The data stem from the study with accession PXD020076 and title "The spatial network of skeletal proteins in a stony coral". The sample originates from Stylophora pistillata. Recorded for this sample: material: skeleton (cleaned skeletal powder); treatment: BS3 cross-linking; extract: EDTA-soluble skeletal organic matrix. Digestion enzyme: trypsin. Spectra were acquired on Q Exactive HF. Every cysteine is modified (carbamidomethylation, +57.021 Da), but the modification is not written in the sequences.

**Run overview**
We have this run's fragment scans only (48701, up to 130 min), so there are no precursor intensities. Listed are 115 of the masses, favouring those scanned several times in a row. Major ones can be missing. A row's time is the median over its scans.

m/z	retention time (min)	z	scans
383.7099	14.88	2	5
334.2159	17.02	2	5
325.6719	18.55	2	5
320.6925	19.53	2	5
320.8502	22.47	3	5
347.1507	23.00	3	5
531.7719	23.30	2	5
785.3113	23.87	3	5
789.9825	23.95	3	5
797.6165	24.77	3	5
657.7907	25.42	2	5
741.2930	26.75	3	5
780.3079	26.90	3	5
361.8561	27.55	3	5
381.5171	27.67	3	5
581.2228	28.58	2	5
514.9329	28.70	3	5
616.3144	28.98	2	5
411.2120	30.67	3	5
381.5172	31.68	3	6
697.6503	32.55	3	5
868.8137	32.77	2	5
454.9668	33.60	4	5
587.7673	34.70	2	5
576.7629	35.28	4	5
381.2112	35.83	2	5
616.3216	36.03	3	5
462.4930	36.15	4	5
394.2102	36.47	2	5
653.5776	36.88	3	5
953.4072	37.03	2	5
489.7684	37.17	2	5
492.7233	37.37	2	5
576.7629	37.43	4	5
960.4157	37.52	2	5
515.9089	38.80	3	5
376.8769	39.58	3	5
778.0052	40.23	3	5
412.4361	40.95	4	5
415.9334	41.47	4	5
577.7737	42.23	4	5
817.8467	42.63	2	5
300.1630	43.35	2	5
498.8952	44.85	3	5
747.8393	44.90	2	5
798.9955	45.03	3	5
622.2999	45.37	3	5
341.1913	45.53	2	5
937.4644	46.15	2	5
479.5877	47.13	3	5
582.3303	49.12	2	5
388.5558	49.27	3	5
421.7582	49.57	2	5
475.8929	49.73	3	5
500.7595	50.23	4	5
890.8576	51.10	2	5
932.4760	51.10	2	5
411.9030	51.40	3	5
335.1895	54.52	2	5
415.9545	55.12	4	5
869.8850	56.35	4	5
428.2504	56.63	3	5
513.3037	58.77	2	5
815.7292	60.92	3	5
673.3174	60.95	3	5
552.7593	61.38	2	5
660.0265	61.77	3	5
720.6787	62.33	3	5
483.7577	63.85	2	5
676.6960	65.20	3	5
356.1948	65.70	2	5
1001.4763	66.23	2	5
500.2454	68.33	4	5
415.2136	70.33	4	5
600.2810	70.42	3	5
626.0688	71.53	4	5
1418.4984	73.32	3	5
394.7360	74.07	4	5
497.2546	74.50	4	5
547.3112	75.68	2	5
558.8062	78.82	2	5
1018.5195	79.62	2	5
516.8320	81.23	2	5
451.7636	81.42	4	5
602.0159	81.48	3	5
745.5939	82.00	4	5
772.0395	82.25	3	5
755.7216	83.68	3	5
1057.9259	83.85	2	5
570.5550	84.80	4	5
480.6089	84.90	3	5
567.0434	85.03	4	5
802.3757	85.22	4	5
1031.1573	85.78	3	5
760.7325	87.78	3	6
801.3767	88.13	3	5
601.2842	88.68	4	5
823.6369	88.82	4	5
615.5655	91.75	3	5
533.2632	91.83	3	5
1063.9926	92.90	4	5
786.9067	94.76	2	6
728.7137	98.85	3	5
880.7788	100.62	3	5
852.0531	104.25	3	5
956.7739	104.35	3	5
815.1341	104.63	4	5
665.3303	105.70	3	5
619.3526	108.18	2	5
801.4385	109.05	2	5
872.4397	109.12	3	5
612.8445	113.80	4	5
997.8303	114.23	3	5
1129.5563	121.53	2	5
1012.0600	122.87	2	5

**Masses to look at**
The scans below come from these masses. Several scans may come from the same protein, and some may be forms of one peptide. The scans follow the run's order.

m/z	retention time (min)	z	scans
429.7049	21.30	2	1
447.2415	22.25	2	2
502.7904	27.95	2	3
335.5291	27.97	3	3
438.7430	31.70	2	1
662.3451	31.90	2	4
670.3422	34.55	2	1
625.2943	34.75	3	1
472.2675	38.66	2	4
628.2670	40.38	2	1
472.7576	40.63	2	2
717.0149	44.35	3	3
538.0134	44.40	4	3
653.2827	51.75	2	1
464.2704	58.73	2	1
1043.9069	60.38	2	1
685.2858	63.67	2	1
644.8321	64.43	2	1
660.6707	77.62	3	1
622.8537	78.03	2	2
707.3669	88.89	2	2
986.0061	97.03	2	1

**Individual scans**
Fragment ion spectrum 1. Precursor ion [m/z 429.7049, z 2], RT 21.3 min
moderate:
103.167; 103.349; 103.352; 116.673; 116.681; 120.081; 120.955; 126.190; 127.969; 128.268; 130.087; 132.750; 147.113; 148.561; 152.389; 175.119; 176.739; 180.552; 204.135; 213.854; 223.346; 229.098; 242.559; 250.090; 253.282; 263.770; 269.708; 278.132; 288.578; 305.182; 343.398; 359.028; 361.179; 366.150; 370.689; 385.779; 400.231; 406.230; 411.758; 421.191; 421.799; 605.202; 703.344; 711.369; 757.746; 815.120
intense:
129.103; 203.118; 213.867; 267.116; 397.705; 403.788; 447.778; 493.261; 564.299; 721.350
Assignments: 120.081 [imm. F] | 129.103 [y1-H2O] | 130.087 [y1-NH3] | 147.113 [y1] | 204.135 [y2] | 267.116 [a2] | 305.182 [y3] | 366.150 [b3] | 397.705 [prec-CH4SO^2+] | 406.230 [y4] | 421.191 [prec-NH3^2+] | 493.261 [y5] | 564.299 [y6] | 711.369 [y7]
Leading candidate: M[Oxidation]FASTTGK
Conf.: 99%
Protein: a variant or close relative of MAM and LDL-receptor class A domain-containing protein 1 (MALRD1, A0A2B4S394)

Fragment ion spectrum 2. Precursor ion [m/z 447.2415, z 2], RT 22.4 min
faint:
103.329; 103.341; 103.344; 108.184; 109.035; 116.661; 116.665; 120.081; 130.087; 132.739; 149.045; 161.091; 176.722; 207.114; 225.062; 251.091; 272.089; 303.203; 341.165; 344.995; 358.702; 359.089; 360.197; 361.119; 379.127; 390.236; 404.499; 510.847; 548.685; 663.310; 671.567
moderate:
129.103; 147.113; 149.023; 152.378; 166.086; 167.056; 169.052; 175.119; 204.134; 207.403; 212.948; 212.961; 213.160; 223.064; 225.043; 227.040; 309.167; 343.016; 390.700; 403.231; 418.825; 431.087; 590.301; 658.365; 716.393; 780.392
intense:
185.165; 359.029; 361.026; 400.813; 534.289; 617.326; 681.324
Assignments: 129.103 [y1-H2O] | 130.087 [y1-NH3] | 147.113 [y1] | 185.165 [a2] | 204.134 [y2] | 213.160 [b2] | 303.203 [y3] | 309.167 [y7-CH4SO^2+] | 341.165 [y7^2+] | 358.702 [y8-CH4SO^2+] | 360.197 [b3] | 379.127 [internal M[Oxidation]SGS] | 390.236 [y4] | 390.700 [y8^2+] | 534.289 [y6] | 617.326 [y7-CH4SO] | 663.310 [y7-H2O] | 681.324 [y7] | 716.393 [y8-CH4SO] | 780.392 [y8]
Leading candidate: IVM[Oxidation]SGSVGK
Conf.: 99%
Protein: MAM and LDL-receptor class A domain-containing protein 1 (MALRD1, A0A2B4S394)

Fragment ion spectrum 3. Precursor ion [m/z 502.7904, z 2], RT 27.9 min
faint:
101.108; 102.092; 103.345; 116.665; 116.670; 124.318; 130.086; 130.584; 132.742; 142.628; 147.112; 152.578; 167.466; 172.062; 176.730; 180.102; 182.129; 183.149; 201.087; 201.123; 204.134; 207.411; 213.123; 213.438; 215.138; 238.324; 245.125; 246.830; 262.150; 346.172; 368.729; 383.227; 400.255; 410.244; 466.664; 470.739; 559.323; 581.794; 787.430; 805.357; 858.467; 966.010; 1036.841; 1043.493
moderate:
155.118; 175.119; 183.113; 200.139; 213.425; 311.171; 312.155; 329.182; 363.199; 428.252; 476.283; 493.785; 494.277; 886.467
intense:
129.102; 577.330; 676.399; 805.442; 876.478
Assignments: 101.108 [a1] | 175.119 [y1] | 182.129 [b2-H2O] | 183.113 [b2-NH3] | 200.139 [b2] | 201.087 [internal AE] | 201.123 [internal VT] | 215.138 [internal TI] | 245.125 [y2-NH3] | 262.150 [y2] | 311.171 [b3-H2O] | 312.155 [b3-NH3] | 329.182 [b3] | 346.172 [y3-NH3] | 363.199 [y3] | 400.255 [a4] | 410.244 [b4-H2O] | 428.252 [b4] | 476.283 [y4] | 493.785 [prec-H2O^2+] | 494.277 [prec-NH3^2+] | 559.323 [y5-H2O] | 577.330 [y5] | 676.399 [y6] | 787.430 [y7-H2O] | 805.442 [y7] | 858.467 [y8-H2O] | 876.478 [y8]
Leading candidate: KAEVTITSR
Conf.: 99%
Protein: a variant or close relative of MAM and LDL-receptor class A domain-containing protein 1 (MALRD1, A0A2B4S394)

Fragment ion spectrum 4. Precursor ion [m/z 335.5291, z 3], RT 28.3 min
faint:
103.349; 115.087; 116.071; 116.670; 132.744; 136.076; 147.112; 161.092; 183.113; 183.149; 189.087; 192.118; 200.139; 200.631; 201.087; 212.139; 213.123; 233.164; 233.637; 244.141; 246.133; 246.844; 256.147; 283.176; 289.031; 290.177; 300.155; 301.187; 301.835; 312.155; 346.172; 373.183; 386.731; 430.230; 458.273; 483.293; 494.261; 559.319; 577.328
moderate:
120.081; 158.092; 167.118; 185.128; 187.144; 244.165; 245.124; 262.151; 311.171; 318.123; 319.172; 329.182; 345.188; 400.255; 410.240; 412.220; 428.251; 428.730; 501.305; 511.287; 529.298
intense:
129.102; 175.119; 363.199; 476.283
The same neutral mass as scan 3, at another charge and at about the same time. The peaks in common include that scan's b2, b3, b4, y1, y2, y3, y4 and y5.
Assignments: 158.092 [y1-NH3] | 161.092 [internal TS-CO] | 175.119 [y1] | 183.113 [b2-NH3] | 189.087 [internal TS] | 200.139 [b2] | 201.087 [internal AE] | 244.141 [y2-H2O] | 245.124 [y2-NH3] | 256.147 [b5-H2O^2+] | 262.151 [y2] | 300.155 [internal AEV] | 301.187 [a3] | 311.171 [b3-H2O] | 312.155 [b3-NH3] | 329.182 [b3] | 345.188 [y3-H2O] | 346.172 [y3-NH3] | 363.199 [y3] | 400.255 [a4] | 410.240 [b4-H2O] | 428.251 [b4] | 430.230 [y8-NH3^2+] | 458.273 [y4-H2O] | 476.283 [y4] | 501.305 [a5] | 511.287 [b5-H2O] | 529.298 [b5] | 559.319 [y5-H2O] | 577.328 [y5]
Leading candidate: KAEVTITSR
Conf.: 99%
Protein: a variant or close relative of MAM and LDL-receptor class A domain-containing protein 1 (MALRD1, A0A2B4S394)

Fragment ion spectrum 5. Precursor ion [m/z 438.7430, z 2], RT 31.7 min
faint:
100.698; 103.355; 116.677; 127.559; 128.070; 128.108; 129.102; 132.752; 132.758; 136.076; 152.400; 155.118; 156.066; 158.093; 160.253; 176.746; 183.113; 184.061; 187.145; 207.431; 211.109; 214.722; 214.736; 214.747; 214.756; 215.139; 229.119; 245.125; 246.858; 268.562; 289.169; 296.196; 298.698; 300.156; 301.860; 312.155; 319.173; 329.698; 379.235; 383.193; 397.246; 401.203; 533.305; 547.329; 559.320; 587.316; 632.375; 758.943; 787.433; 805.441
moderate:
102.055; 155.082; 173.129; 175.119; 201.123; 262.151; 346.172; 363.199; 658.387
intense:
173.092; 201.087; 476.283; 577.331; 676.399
Relative to scan 4, the neutral mass is about 128.09 Da lighter. Recurring here: scan 4's y1, y2, y3, y4 and y5. Shifted by that mass: scan 4's b3 to 201.087 (b2 here), b4 to 300.156 (b3 here), b5 to 401.203 (b4 here).
Assignments: 102.055 [imm. E] | 158.093 [y1-NH3] | 173.092 [a2] | 173.129 [internal VT-CO] | 175.119 [y1] | 183.113 [internal VT-H2O] | 187.145 [internal TI-CO] | 201.087 [b2] | 201.123 [internal VT] | 211.109 [internal EV-H2O] | 215.139 [internal TI] | 229.119 [internal EV] | 245.125 [y2-NH3] | 262.151 [y2] | 289.169 [y5^2+] | 300.156 [b3] | 329.698 [y6-H2O^2+] | 346.172 [y3-NH3] | 363.199 [y3] | 383.193 [b4-H2O] | 401.203 [b4] | 476.283 [y4] | 559.320 [y5-H2O] | 577.331 [y5] | 658.387 [y6-H2O] | 676.399 [y6] | 787.433 [y7-H2O] | 805.441 [y7]
Leading candidate: AEVTITSR
Conf.: 99%
Protein: a variant or close relative of MAM and LDL-receptor class A domain-containing protein 1 (MALRD1, A0A2B4S394)

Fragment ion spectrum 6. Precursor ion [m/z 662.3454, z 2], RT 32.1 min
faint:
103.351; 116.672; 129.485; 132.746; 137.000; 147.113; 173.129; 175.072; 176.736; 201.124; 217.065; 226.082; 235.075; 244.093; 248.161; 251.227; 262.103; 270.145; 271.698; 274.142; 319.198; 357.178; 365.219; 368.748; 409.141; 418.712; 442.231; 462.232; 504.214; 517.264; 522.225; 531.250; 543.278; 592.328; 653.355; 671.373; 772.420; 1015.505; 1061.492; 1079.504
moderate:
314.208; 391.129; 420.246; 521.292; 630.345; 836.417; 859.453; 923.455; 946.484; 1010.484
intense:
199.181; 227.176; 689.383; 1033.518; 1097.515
Assignments: 147.113 [y1] | 173.129 [internal IS-CO] | 175.072 [internal SS] | 199.181 [a2] | 201.124 [internal IS] | 217.065 [internal SM[Oxidation]-H2O] | 227.176 [b2] | 235.075 [internal SM[Oxidation]] | 244.093 [internal SSS-H2O] | 248.161 [y2] | 262.103 [internal SSS] | 270.145 [internal PAT] | 274.142 [internal ATT] | 314.208 [b3] | 319.198 [y3] | 409.141 [internal SSSM[Oxidation]] | 418.712 [y8^2+] | 420.246 [y4] | 442.231 [internal PATTA] | 462.232 [y9^2+] | 521.292 [y5] | 543.278 [internal PATTAT] | 592.328 [y6] | 630.345 [prec-CH4SO^2+] | 671.373 [y7-H2O] | 689.383 [y7] | 772.420 [y8-CH4SO] | 836.417 [y8] | 859.453 [y9-CH4SO] | 923.455 [y9] | 946.484 [y10-CH4SO] | 1010.484 [y10] | 1033.518 [y11-CH4SO] | 1079.504 [y11-H2O] | 1097.515 [y11]
Leading candidate: LISSSM[Oxidation]PATTATK
Conf.: 99%
Protein: MAM and LDL-receptor class A domain-containing protein 1 (MALRD1, A0A2B4S394)

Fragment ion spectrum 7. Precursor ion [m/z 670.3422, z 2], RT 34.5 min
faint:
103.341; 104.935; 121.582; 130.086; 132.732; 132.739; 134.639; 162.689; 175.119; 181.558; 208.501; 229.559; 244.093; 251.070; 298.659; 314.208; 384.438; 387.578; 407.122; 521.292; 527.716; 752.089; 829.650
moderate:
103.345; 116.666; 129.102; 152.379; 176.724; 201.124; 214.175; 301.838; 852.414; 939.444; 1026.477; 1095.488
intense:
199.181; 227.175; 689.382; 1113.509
Relative to scan 6, this peptide measures about 15.99 Da heavier. Recurring here: that scan's b2, b3, y5 and y7. Moved by the same mass: scan 6's y8 to 852.414, y9 to 939.444, y10 to 1026.477, y11 to 1113.509.
Assignments: 129.102 [y1-H2O] | 130.086 [y1-NH3] | 199.181 [a2] | 201.124 [internal IS] | 227.175 [b2] | 251.070 [internal SM[Dioxidation]] | 314.208 [b3] | 521.292 [y5] | 689.382 [y7] | 852.414 [y8] | 939.444 [y9] | 1026.477 [y10] | 1113.509 [y11]
Leading candidate: LISSSM[Dioxidation]PATTATK
Conf.: 90%
Protein: MAM and LDL-receptor class A domain-containing protein 1 (MALRD1, A0A2B4S394)

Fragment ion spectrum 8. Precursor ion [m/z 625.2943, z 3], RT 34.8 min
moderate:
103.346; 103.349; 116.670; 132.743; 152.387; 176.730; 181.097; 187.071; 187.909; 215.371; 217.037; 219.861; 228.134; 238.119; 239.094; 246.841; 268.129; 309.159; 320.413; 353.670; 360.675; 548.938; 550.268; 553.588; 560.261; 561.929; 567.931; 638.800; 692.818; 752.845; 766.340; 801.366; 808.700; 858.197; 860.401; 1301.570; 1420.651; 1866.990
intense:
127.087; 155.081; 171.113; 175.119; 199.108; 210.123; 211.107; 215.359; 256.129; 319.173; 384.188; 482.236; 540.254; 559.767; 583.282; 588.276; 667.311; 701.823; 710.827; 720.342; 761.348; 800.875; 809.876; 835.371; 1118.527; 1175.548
Assignments: none made
Leading candidate: unidentified

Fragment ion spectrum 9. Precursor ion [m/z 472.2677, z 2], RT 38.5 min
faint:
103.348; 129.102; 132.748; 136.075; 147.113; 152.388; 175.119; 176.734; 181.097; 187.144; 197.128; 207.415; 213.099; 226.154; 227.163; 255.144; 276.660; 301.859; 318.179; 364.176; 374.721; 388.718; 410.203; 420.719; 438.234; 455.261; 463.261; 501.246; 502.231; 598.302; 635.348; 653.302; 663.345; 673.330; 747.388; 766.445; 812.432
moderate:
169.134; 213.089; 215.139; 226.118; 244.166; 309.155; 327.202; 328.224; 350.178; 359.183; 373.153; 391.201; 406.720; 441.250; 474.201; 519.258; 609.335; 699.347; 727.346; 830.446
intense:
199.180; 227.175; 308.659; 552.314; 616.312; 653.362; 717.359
Assignments: 129.102 [y1-H2O] | 147.113 [y1] | 187.144 [internal LT-CO] | 197.128 [internal LT-H2O] | 199.180 [a2] | 215.139 [internal LT] | 226.118 [internal PQ] | 226.154 [y2-H2O] | 227.175 [b2] | 244.166 [y2] | 276.660 [y5-CH4SO^2+] | 308.659 [y5^2+] | 327.202 [y3-CH4SO] | 328.224 [b3] | 350.178 [y6-H2O^2+] | 359.183 [y6^2+] | 373.153 [internal PQM[Oxidation]] | 391.201 [y3] | 406.720 [y7-H2O^2+] | 455.261 [y4-CH4SO] | 463.261 [prec-H2O^2+] | 474.201 [internal TPQM[Oxidation]] | 501.246 [y4-H2O] | 502.231 [y4-NH3] | 519.258 [y4] | 552.314 [y5-CH4SO] | 616.312 [y5] | 653.362 [y6-CH4SO] | 699.347 [y6-H2O] | 717.359 [y6] | 766.445 [y7-CH4SO] | 812.432 [y7-H2O] | 830.446 [y7]
Leading candidate: LLTPQM[Oxidation]PK
Conf.: 99%
Protein: MAM and LDL-receptor class A domain-containing protein 1 (MALRD1, A0A2B4S394)

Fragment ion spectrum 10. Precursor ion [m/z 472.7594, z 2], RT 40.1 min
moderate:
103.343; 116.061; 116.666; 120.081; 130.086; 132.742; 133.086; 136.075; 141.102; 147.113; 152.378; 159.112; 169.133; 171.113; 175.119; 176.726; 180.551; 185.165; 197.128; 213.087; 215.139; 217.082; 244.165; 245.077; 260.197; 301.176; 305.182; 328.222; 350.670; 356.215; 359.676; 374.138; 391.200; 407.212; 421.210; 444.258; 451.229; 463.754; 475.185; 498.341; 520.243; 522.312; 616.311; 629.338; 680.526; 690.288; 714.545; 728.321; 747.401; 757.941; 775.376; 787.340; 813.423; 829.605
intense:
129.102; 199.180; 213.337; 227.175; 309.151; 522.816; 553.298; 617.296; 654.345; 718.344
Relative to scan 9, the neutral mass is about 0.98 Da heavier. Shared peaks include scan 9's b2, b3, y1, y2 and y3. Shifted by that mass, divided by the ion's charge: that scan's y4 to 520.243, y5 to 617.296, y5^2+ to 309.151, y6 to 718.344, y6^2+ to 359.676.
Assignments: 129.102 [y1-H2O] | 130.086 [y1-NH3] | 147.113 [y1] | 197.128 [internal LT-H2O] | 199.180 [a2] | 215.139 [internal LT] | 227.175 [b2] | 244.165 [y2] | 309.151 [y5^2+] | 328.222 [b3] | 350.670 [y6-H2O^2+] | 359.676 [y6^2+] | 374.138 [internal PQ[Deamidated]M[Oxidation]] | 391.200 [y3] | 407.212 [y7-H2O^2+] | 463.754 [prec-H2O^2+] | 475.185 [internal TPQ[Deamidated]M[Oxidation]] | 520.243 [y4] | 553.298 [y5-CH4SO] | 617.296 [y5] | 654.345 [y6-CH4SO] | 718.344 [y6] | 813.423 [y7-H2O]
Leading candidate: LLTPQ[Deamidated]M[Oxidation]PK
Conf.: 99%
Protein: MAM and LDL-receptor class A domain-containing protein 1 (MALRD1, A0A2B4S394)

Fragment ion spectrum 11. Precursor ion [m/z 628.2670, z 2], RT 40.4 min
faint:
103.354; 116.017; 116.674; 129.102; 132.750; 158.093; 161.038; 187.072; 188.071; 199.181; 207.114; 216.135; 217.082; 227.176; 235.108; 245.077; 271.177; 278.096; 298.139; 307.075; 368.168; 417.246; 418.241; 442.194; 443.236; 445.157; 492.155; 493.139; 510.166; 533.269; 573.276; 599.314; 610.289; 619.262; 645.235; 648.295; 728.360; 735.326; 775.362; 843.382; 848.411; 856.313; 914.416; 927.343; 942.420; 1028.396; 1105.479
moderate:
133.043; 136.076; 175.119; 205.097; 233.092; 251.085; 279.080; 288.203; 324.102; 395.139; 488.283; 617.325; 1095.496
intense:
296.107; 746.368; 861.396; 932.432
Assignments: 133.043 [a1] | 136.076 [imm. Y] | 158.093 [y1-NH3] | 175.119 [y1] | 187.072 [internal AD] | 207.114 [internal YA-CO] | 217.082 [internal DE-CO] | 235.108 [internal YA] | 245.077 [internal DE] | 271.177 [y2-NH3] | 288.203 [y2] | 296.107 [a2] | 324.102 [b2] | 395.139 [b3] | 417.246 [y3] | 445.157 [internal ADEE] | 488.283 [y4] | 492.155 [b4-H2O] | 510.166 [b4] | 599.314 [y5-H2O] | 617.325 [y5] | 619.262 [prec-H2O^2+] | 728.360 [y6-H2O] | 746.368 [y6] | 843.382 [y7-H2O] | 861.396 [y7] | 914.416 [y8-H2O] | 932.432 [y8] | 1095.496 [y9]
Leading candidate: CYADEEAELR
Conf.: 99%
Protein: MAM and LDL-receptor class A domain-containing protein 1 (MALRD1, A0A2B4S394)

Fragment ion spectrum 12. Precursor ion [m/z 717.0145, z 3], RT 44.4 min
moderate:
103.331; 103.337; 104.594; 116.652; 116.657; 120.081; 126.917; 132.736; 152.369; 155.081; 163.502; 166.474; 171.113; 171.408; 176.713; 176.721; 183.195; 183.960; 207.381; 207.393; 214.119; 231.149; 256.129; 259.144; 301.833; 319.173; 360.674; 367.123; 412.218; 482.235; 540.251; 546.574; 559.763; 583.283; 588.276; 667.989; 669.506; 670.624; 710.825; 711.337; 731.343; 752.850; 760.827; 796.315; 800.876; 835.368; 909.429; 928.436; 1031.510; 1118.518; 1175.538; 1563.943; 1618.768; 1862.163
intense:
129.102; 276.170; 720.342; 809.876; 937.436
Assignments: none made
Leading candidate: none found

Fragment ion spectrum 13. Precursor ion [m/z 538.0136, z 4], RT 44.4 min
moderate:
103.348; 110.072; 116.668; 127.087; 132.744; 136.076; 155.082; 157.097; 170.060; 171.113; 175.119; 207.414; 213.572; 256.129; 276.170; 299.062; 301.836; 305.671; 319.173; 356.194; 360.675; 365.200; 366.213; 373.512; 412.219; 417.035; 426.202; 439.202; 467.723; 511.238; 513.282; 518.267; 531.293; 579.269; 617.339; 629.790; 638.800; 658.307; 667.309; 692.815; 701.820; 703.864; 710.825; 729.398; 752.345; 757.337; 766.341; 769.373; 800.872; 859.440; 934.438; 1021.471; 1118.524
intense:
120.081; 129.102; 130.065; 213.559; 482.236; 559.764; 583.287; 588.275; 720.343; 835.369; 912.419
Assignments: none made
Leading candidate: not identified

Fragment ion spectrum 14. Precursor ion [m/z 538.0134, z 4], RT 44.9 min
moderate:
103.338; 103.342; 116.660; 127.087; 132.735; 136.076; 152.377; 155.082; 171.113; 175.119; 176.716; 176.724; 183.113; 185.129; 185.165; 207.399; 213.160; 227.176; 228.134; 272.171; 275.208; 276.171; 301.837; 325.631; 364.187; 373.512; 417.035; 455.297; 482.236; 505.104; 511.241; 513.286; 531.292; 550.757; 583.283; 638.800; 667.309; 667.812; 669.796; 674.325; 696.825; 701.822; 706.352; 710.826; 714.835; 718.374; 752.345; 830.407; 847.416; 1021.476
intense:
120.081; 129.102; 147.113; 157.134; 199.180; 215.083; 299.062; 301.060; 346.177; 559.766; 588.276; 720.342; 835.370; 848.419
Assignments: none made
Leading candidate: none found

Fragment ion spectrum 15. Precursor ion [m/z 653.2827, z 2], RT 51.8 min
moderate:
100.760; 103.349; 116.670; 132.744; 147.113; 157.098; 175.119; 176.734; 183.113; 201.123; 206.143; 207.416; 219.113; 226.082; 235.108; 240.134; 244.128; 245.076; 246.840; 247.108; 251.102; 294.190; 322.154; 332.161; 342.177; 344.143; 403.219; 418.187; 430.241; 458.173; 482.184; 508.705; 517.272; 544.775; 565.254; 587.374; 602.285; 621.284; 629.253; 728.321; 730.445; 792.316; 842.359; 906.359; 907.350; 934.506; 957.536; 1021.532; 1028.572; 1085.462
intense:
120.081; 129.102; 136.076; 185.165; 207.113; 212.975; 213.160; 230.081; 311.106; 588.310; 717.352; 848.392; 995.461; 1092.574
Assignments: 120.081 [imm. F] | 136.076 [imm. Y] | 175.119 [y1] | 247.108 [b2-CH4SO] | 311.106 [b2] | 342.177 [y3-NH3] | 430.241 [y4] | 458.173 [b3] | 517.272 [y5] | 588.310 [y6] | 621.284 [prec-CH4SO^2+] | 717.352 [y7] | 848.392 [y8] | 995.461 [y9]
Leading candidate: YM[Oxidation]FMEASAP[Oxidation]AR
Conf.: 75%
Protein: MAM and LDL-receptor class A domain-containing protein 1 (MALRD1, A0A2B4S394), if the peptide is right

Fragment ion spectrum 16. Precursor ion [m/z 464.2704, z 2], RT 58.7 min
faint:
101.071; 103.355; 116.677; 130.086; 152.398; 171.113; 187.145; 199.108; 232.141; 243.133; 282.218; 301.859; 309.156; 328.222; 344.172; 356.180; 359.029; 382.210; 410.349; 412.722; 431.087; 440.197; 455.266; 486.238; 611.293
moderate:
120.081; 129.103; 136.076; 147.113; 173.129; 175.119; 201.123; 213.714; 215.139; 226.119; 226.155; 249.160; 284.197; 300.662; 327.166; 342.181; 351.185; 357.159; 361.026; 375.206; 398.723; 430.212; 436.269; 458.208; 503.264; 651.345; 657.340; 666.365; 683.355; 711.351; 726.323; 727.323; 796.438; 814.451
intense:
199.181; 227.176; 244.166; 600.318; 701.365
Against scan 9, this peptide measures about 15.99 Da lighter. Shared peaks include scan 9's b2, b3, y1 and y2. Shifted by that mass, divided by the ion's charge: that scan's y3 to 375.206, y4 to 503.264, y5 to 600.318, y5^2+ to 300.662, y6 to 701.365.
Assignments: 101.071 [imm. Q] | 129.103 [y1-H2O] | 130.086 [y1-NH3] | 147.113 [y1] | 171.113 [internal TP-CO] | 187.145 [internal LT-CO] | 199.108 [internal TP] | 199.181 [a2] | 215.139 [internal LT] | 226.119 [internal PQ] | 226.155 [y2-H2O] | 227.176 [b2] | 244.166 [y2] | 300.662 [y5^2+] | 309.156 [internal TPQ-H2O] | 327.166 [internal TPQ] | 328.222 [b3] | 342.181 [y6-H2O^2+] | 351.185 [y6^2+] | 357.159 [internal PQM] | 375.206 [y3] | 398.723 [y7-H2O^2+] | 455.266 [prec-H2O^2+] | 458.208 [internal TPQM] | 486.238 [y4-NH3] | 503.264 [y4] | 600.318 [y5] | 666.365 [b6-H2O] | 683.355 [y6-H2O] | 701.365 [y6] | 796.438 [y7-H2O] | 814.451 [y7]
Leading candidate: LLTPQMPK
Conf.: 99%
Protein: MAM and LDL-receptor class A domain-containing protein 1 (MALRD1, A0A2B4S394)

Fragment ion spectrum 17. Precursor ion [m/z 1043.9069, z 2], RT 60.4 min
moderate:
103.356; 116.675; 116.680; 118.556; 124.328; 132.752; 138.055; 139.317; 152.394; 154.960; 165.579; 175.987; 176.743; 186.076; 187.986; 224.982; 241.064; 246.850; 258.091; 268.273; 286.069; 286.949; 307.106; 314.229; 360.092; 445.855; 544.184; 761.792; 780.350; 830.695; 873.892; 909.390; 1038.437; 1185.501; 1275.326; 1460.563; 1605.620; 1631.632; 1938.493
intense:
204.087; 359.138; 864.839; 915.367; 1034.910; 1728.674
Assignments: 258.091 [b2] | 359.138 [b3] | 544.184 [internal PGNCD] | 780.350 [y6] | 864.839 [y14^2+] | 909.390 [y7] | 915.367 [y15^2+] | 1034.910 [prec-H2O^2+] | 1038.437 [y8] | 1185.501 [y9] | 1460.563 [y11] | 1631.632 [y13] | 1728.674 [y14]
Leading candidate: CPTPGNCDFEEGTCTWR
Conf.: 99%
Protein: MAM and LDL-receptor class A domain-containing protein 1 (MALRD1, A0A2B4S394)

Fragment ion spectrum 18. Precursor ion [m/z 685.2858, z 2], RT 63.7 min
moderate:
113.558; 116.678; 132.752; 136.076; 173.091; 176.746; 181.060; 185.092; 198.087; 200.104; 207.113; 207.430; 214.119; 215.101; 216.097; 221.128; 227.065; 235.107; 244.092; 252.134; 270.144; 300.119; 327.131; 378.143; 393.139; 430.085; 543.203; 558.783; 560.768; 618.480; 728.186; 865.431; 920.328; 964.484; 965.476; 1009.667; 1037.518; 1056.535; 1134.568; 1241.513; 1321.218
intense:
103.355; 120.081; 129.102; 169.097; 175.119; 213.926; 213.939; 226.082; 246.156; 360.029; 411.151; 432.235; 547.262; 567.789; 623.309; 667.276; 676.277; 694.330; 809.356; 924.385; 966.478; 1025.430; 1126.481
Assignments: 120.081 [imm. F] | 175.119 [y1] | 216.097 [a2] | 226.082 [b2-H2O] | 227.065 [b2-NH3] | 244.092 [b2] | 246.156 [y2] | 327.131 [b3-H2O] | 432.235 [y3] | 543.203 [b5-H2O] | 547.262 [y4] | 676.277 [prec-H2O^2+] | 694.330 [y5] | 809.356 [y6] | 920.328 [b8-H2O] | 924.385 [y7] | 1025.430 [y8] | 1126.481 [y9] | 1241.513 [y10]
Leading candidate: QDTTDDFDWAR
Conf.: 99%
Protein: MAM and LDL-receptor class A domain-containing protein 1 (MALRD1, A0A2B4S394)

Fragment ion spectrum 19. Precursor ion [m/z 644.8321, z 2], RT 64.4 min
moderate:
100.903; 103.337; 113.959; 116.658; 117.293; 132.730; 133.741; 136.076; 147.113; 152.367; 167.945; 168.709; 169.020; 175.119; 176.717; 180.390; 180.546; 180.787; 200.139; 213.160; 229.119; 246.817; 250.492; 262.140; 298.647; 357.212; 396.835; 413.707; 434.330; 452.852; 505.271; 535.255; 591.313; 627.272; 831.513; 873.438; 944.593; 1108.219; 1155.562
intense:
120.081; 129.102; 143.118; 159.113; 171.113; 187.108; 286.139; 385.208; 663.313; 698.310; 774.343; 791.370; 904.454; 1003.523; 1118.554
Assignments: 129.102 [y1-H2O] | 143.118 [a2] | 147.113 [y1] | 171.113 [b2] | 213.160 [internal VI] | 229.119 [internal ID] | 262.140 [y2] | 286.139 [b3] | 357.212 [y3-H2O] | 385.208 [b4] | 535.255 [y4] | 663.313 [y5] | 774.343 [y6-NH3] | 791.370 [y6] | 904.454 [y7] | 1003.523 [y8] | 1118.554 [y9]
Leading candidate: GIDVIQQCIN[Deamidated]K
Conf.: 99%
Protein: MAM and LDL-receptor class A domain-containing protein 1 (MALRD1, A0A2B4S394)

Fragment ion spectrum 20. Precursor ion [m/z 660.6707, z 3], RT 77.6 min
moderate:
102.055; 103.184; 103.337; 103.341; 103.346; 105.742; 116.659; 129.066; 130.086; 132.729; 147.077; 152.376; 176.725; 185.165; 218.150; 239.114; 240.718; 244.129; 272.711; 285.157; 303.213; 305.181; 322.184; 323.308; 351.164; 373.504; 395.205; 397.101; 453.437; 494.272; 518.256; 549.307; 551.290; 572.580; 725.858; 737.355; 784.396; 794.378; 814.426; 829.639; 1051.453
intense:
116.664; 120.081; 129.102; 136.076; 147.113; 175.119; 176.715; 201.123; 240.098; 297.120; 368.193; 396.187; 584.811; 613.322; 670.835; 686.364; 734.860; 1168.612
Assignments: 129.066 [internal GA] | 129.102 [y1-H2O] | 130.086 [y1-NH3] | 147.113 [y1] | 201.123 [y2-NH3] | 218.150 [y2] | 239.114 [b2-H2O] | 240.098 [b2-NH3] | 285.157 [internal QGV] | 297.120 [b3-NH3] | 305.181 [y3] | 395.205 [b4-H2O] | 396.187 [b4-NH3] | 494.272 [b5-H2O] | 549.307 [y5] | 551.290 [b6-H2O] | 584.811 [y11^2+] | 613.322 [y12^2+] | 670.835 [y13^2+] | 686.364 [y6] | 725.858 [y15-H2O^2+] | 734.860 [y15^2+] | 737.355 [b8-H2O] | 784.396 [y16^2+] | 794.378 [b9-H2O] | 814.426 [y7] | 1168.612 [y11]
Leading candidate: QQGVVGAN[Deamidated]GPGSLQHMLSAK
Conf.: 99%
Protein: MAM and LDL-receptor class A domain-containing protein 1 (MALRD1, A0A2B4S394)

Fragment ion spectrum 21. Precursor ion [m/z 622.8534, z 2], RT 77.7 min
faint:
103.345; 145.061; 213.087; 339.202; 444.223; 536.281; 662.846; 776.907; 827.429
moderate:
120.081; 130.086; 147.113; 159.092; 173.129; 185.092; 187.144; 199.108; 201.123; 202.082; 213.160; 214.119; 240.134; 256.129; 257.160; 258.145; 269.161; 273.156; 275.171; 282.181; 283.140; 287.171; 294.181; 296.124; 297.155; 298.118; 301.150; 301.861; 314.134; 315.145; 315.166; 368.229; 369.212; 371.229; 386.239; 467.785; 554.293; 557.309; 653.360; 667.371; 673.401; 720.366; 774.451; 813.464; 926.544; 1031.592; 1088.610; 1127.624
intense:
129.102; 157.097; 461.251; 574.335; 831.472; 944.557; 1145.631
Assignments: 129.102 [a2] | 130.086 [y1-NH3] | 145.061 [internal GS] | 147.113 [y1] | 157.097 [b2] | 159.092 [imm. W] | 173.129 [internal SL-CO] | 201.123 [internal SL] | 202.082 [internal GGS] | 213.160 [internal VI] | 214.119 [b3] | 257.160 [y2-H2O] | 258.145 [y2-NH3] | 273.156 [a4] | 275.171 [y2] | 283.140 [b4-H2O] | 301.150 [b4] | 315.145 [internal WQ] | 315.166 [internal GGSL] | 371.229 [internal LGTV] | 444.223 [y3-NH3] | 461.251 [y3] | 554.293 [b7-H2O] | 557.309 [y4-NH3] | 574.335 [y4] | 653.360 [b8-H2O] | 673.401 [y5] | 774.451 [y6] | 813.464 [y7-H2O] | 831.472 [y7] | 926.544 [y8-H2O] | 944.557 [y8] | 1031.592 [y9] | 1088.610 [y10] | 1127.624 [y11-H2O] | 1145.631 [y11]
Leading candidate: VGGSLGTVIWQK
Conf.: 99%
Protein: MAM and LDL-receptor class A domain-containing protein 1 (MALRD1, A0A2B4S394)

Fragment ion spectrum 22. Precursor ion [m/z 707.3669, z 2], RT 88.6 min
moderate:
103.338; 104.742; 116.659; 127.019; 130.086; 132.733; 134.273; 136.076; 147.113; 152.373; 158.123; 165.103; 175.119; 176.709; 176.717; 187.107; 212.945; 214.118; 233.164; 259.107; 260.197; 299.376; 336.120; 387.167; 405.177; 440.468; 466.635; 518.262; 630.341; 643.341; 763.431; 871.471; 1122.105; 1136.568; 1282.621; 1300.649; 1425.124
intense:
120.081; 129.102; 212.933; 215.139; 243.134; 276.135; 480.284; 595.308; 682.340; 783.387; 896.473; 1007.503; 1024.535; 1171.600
Assignments: 120.081 [imm. F] | 129.102 [y1-H2O] | 130.086 [y1-NH3] | 136.076 [imm. Y] | 147.113 [y1] | 215.139 [a2] | 243.134 [b2] | 260.197 [y2] | 276.135 [internal FQ] | 336.120 [internal DGY] | 387.167 [internal EFQ-H2O] | 405.177 [internal EFQ] | 480.284 [y4] | 518.262 [b4] | 595.308 [y5] | 682.340 [y6] | 783.387 [y7] | 896.473 [y8] | 1007.503 [y9-NH3] | 1024.535 [y9] | 1171.600 [y10] | 1282.621 [y11-H2O] | 1300.649 [y11]
Leading candidate: LEFQLTSDGYLK
Conf.: 99%
Protein: MAM and LDL-receptor class A domain-containing protein 1 (MALRD1, A0A2B4S394)

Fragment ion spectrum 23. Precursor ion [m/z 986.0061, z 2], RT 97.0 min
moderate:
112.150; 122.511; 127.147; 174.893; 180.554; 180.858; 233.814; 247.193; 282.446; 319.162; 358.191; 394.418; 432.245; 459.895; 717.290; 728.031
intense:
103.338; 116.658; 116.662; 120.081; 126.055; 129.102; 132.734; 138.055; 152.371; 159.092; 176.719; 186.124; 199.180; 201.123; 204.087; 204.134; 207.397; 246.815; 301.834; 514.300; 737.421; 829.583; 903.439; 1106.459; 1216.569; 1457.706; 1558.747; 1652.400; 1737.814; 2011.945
Assignments: 129.102 [y1-H2O] | 159.092 [imm. W] | 186.124 [y2-H2O] | 199.180 [a2] | 204.134 [y2] | 319.162 [y3] | 432.245 [y4] | 514.300 [b4] | 737.421 [b6-H2O] | 903.439 [y8] | 1216.569 [y11] | 1457.706 [y13] | 1558.747 [y14]
Leading candidate: ILWTLQGQQGNNWLN[Deamidated]GK
Conf.: 90%
Protein: MAM and LDL-receptor class A domain-containing protein 1 (MALRD1, A0A2B4S394)

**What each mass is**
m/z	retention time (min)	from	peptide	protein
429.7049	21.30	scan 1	M[Oxidation]FASTTGK	a variant or close relative of MALRD1
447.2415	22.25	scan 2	IVM[Oxidation]SGSVGK	MALRD1
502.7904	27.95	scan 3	KAEVTITSR	a variant or close relative of MALRD1
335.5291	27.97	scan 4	KAEVTITSR	a variant or close relative of MALRD1
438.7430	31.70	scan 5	AEVTITSR	a variant or close relative of MALRD1
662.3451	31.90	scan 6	LISSSM[Oxidation]PATTATK	MALRD1
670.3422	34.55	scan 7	LISSSM[Dioxidation]PATTATK	MALRD1
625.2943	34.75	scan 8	unlabelled	-
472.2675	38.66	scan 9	LLTPQM[Oxidation]PK	MALRD1
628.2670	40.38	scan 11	CYADEEAELR	MALRD1
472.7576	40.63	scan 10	LLTPQ[Deamidated]M[Oxidation]PK	MALRD1
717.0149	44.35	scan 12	unlabelled	-
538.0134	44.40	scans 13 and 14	unlabelled	-
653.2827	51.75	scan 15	YM[Oxidation]FMEASAP[Oxidation]AR (uncertain)	MALRD1, if the peptide is right
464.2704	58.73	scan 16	LLTPQMPK	MALRD1
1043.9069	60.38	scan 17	CPTPGNCDFEEGTCTWR	MALRD1
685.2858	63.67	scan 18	QDTTDDFDWAR	MALRD1
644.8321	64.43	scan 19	GIDVIQQCIN[Deamidated]K	MALRD1
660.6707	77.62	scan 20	QQGVVGAN[Deamidated]GPGSLQHMLSAK	MALRD1
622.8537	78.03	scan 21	VGGSLGTVIWQK	MALRD1
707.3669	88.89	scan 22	LEFQLTSDGYLK	MALRD1
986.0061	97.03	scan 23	ILWTLQGQQGNNWLN[Deamidated]GK	MALRD1

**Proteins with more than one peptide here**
- Scans 1, 2, 3, 4, 5, 6, 7, 9, 10, 11, 16, 17, 18, 19, 20, 21, 22 and 23: 14 peptides of MAM and LDL-receptor class A domain-containing protein 1 (MALRD1, A0A2B4S394) or of its close relatives. Scan 15 may belong here too.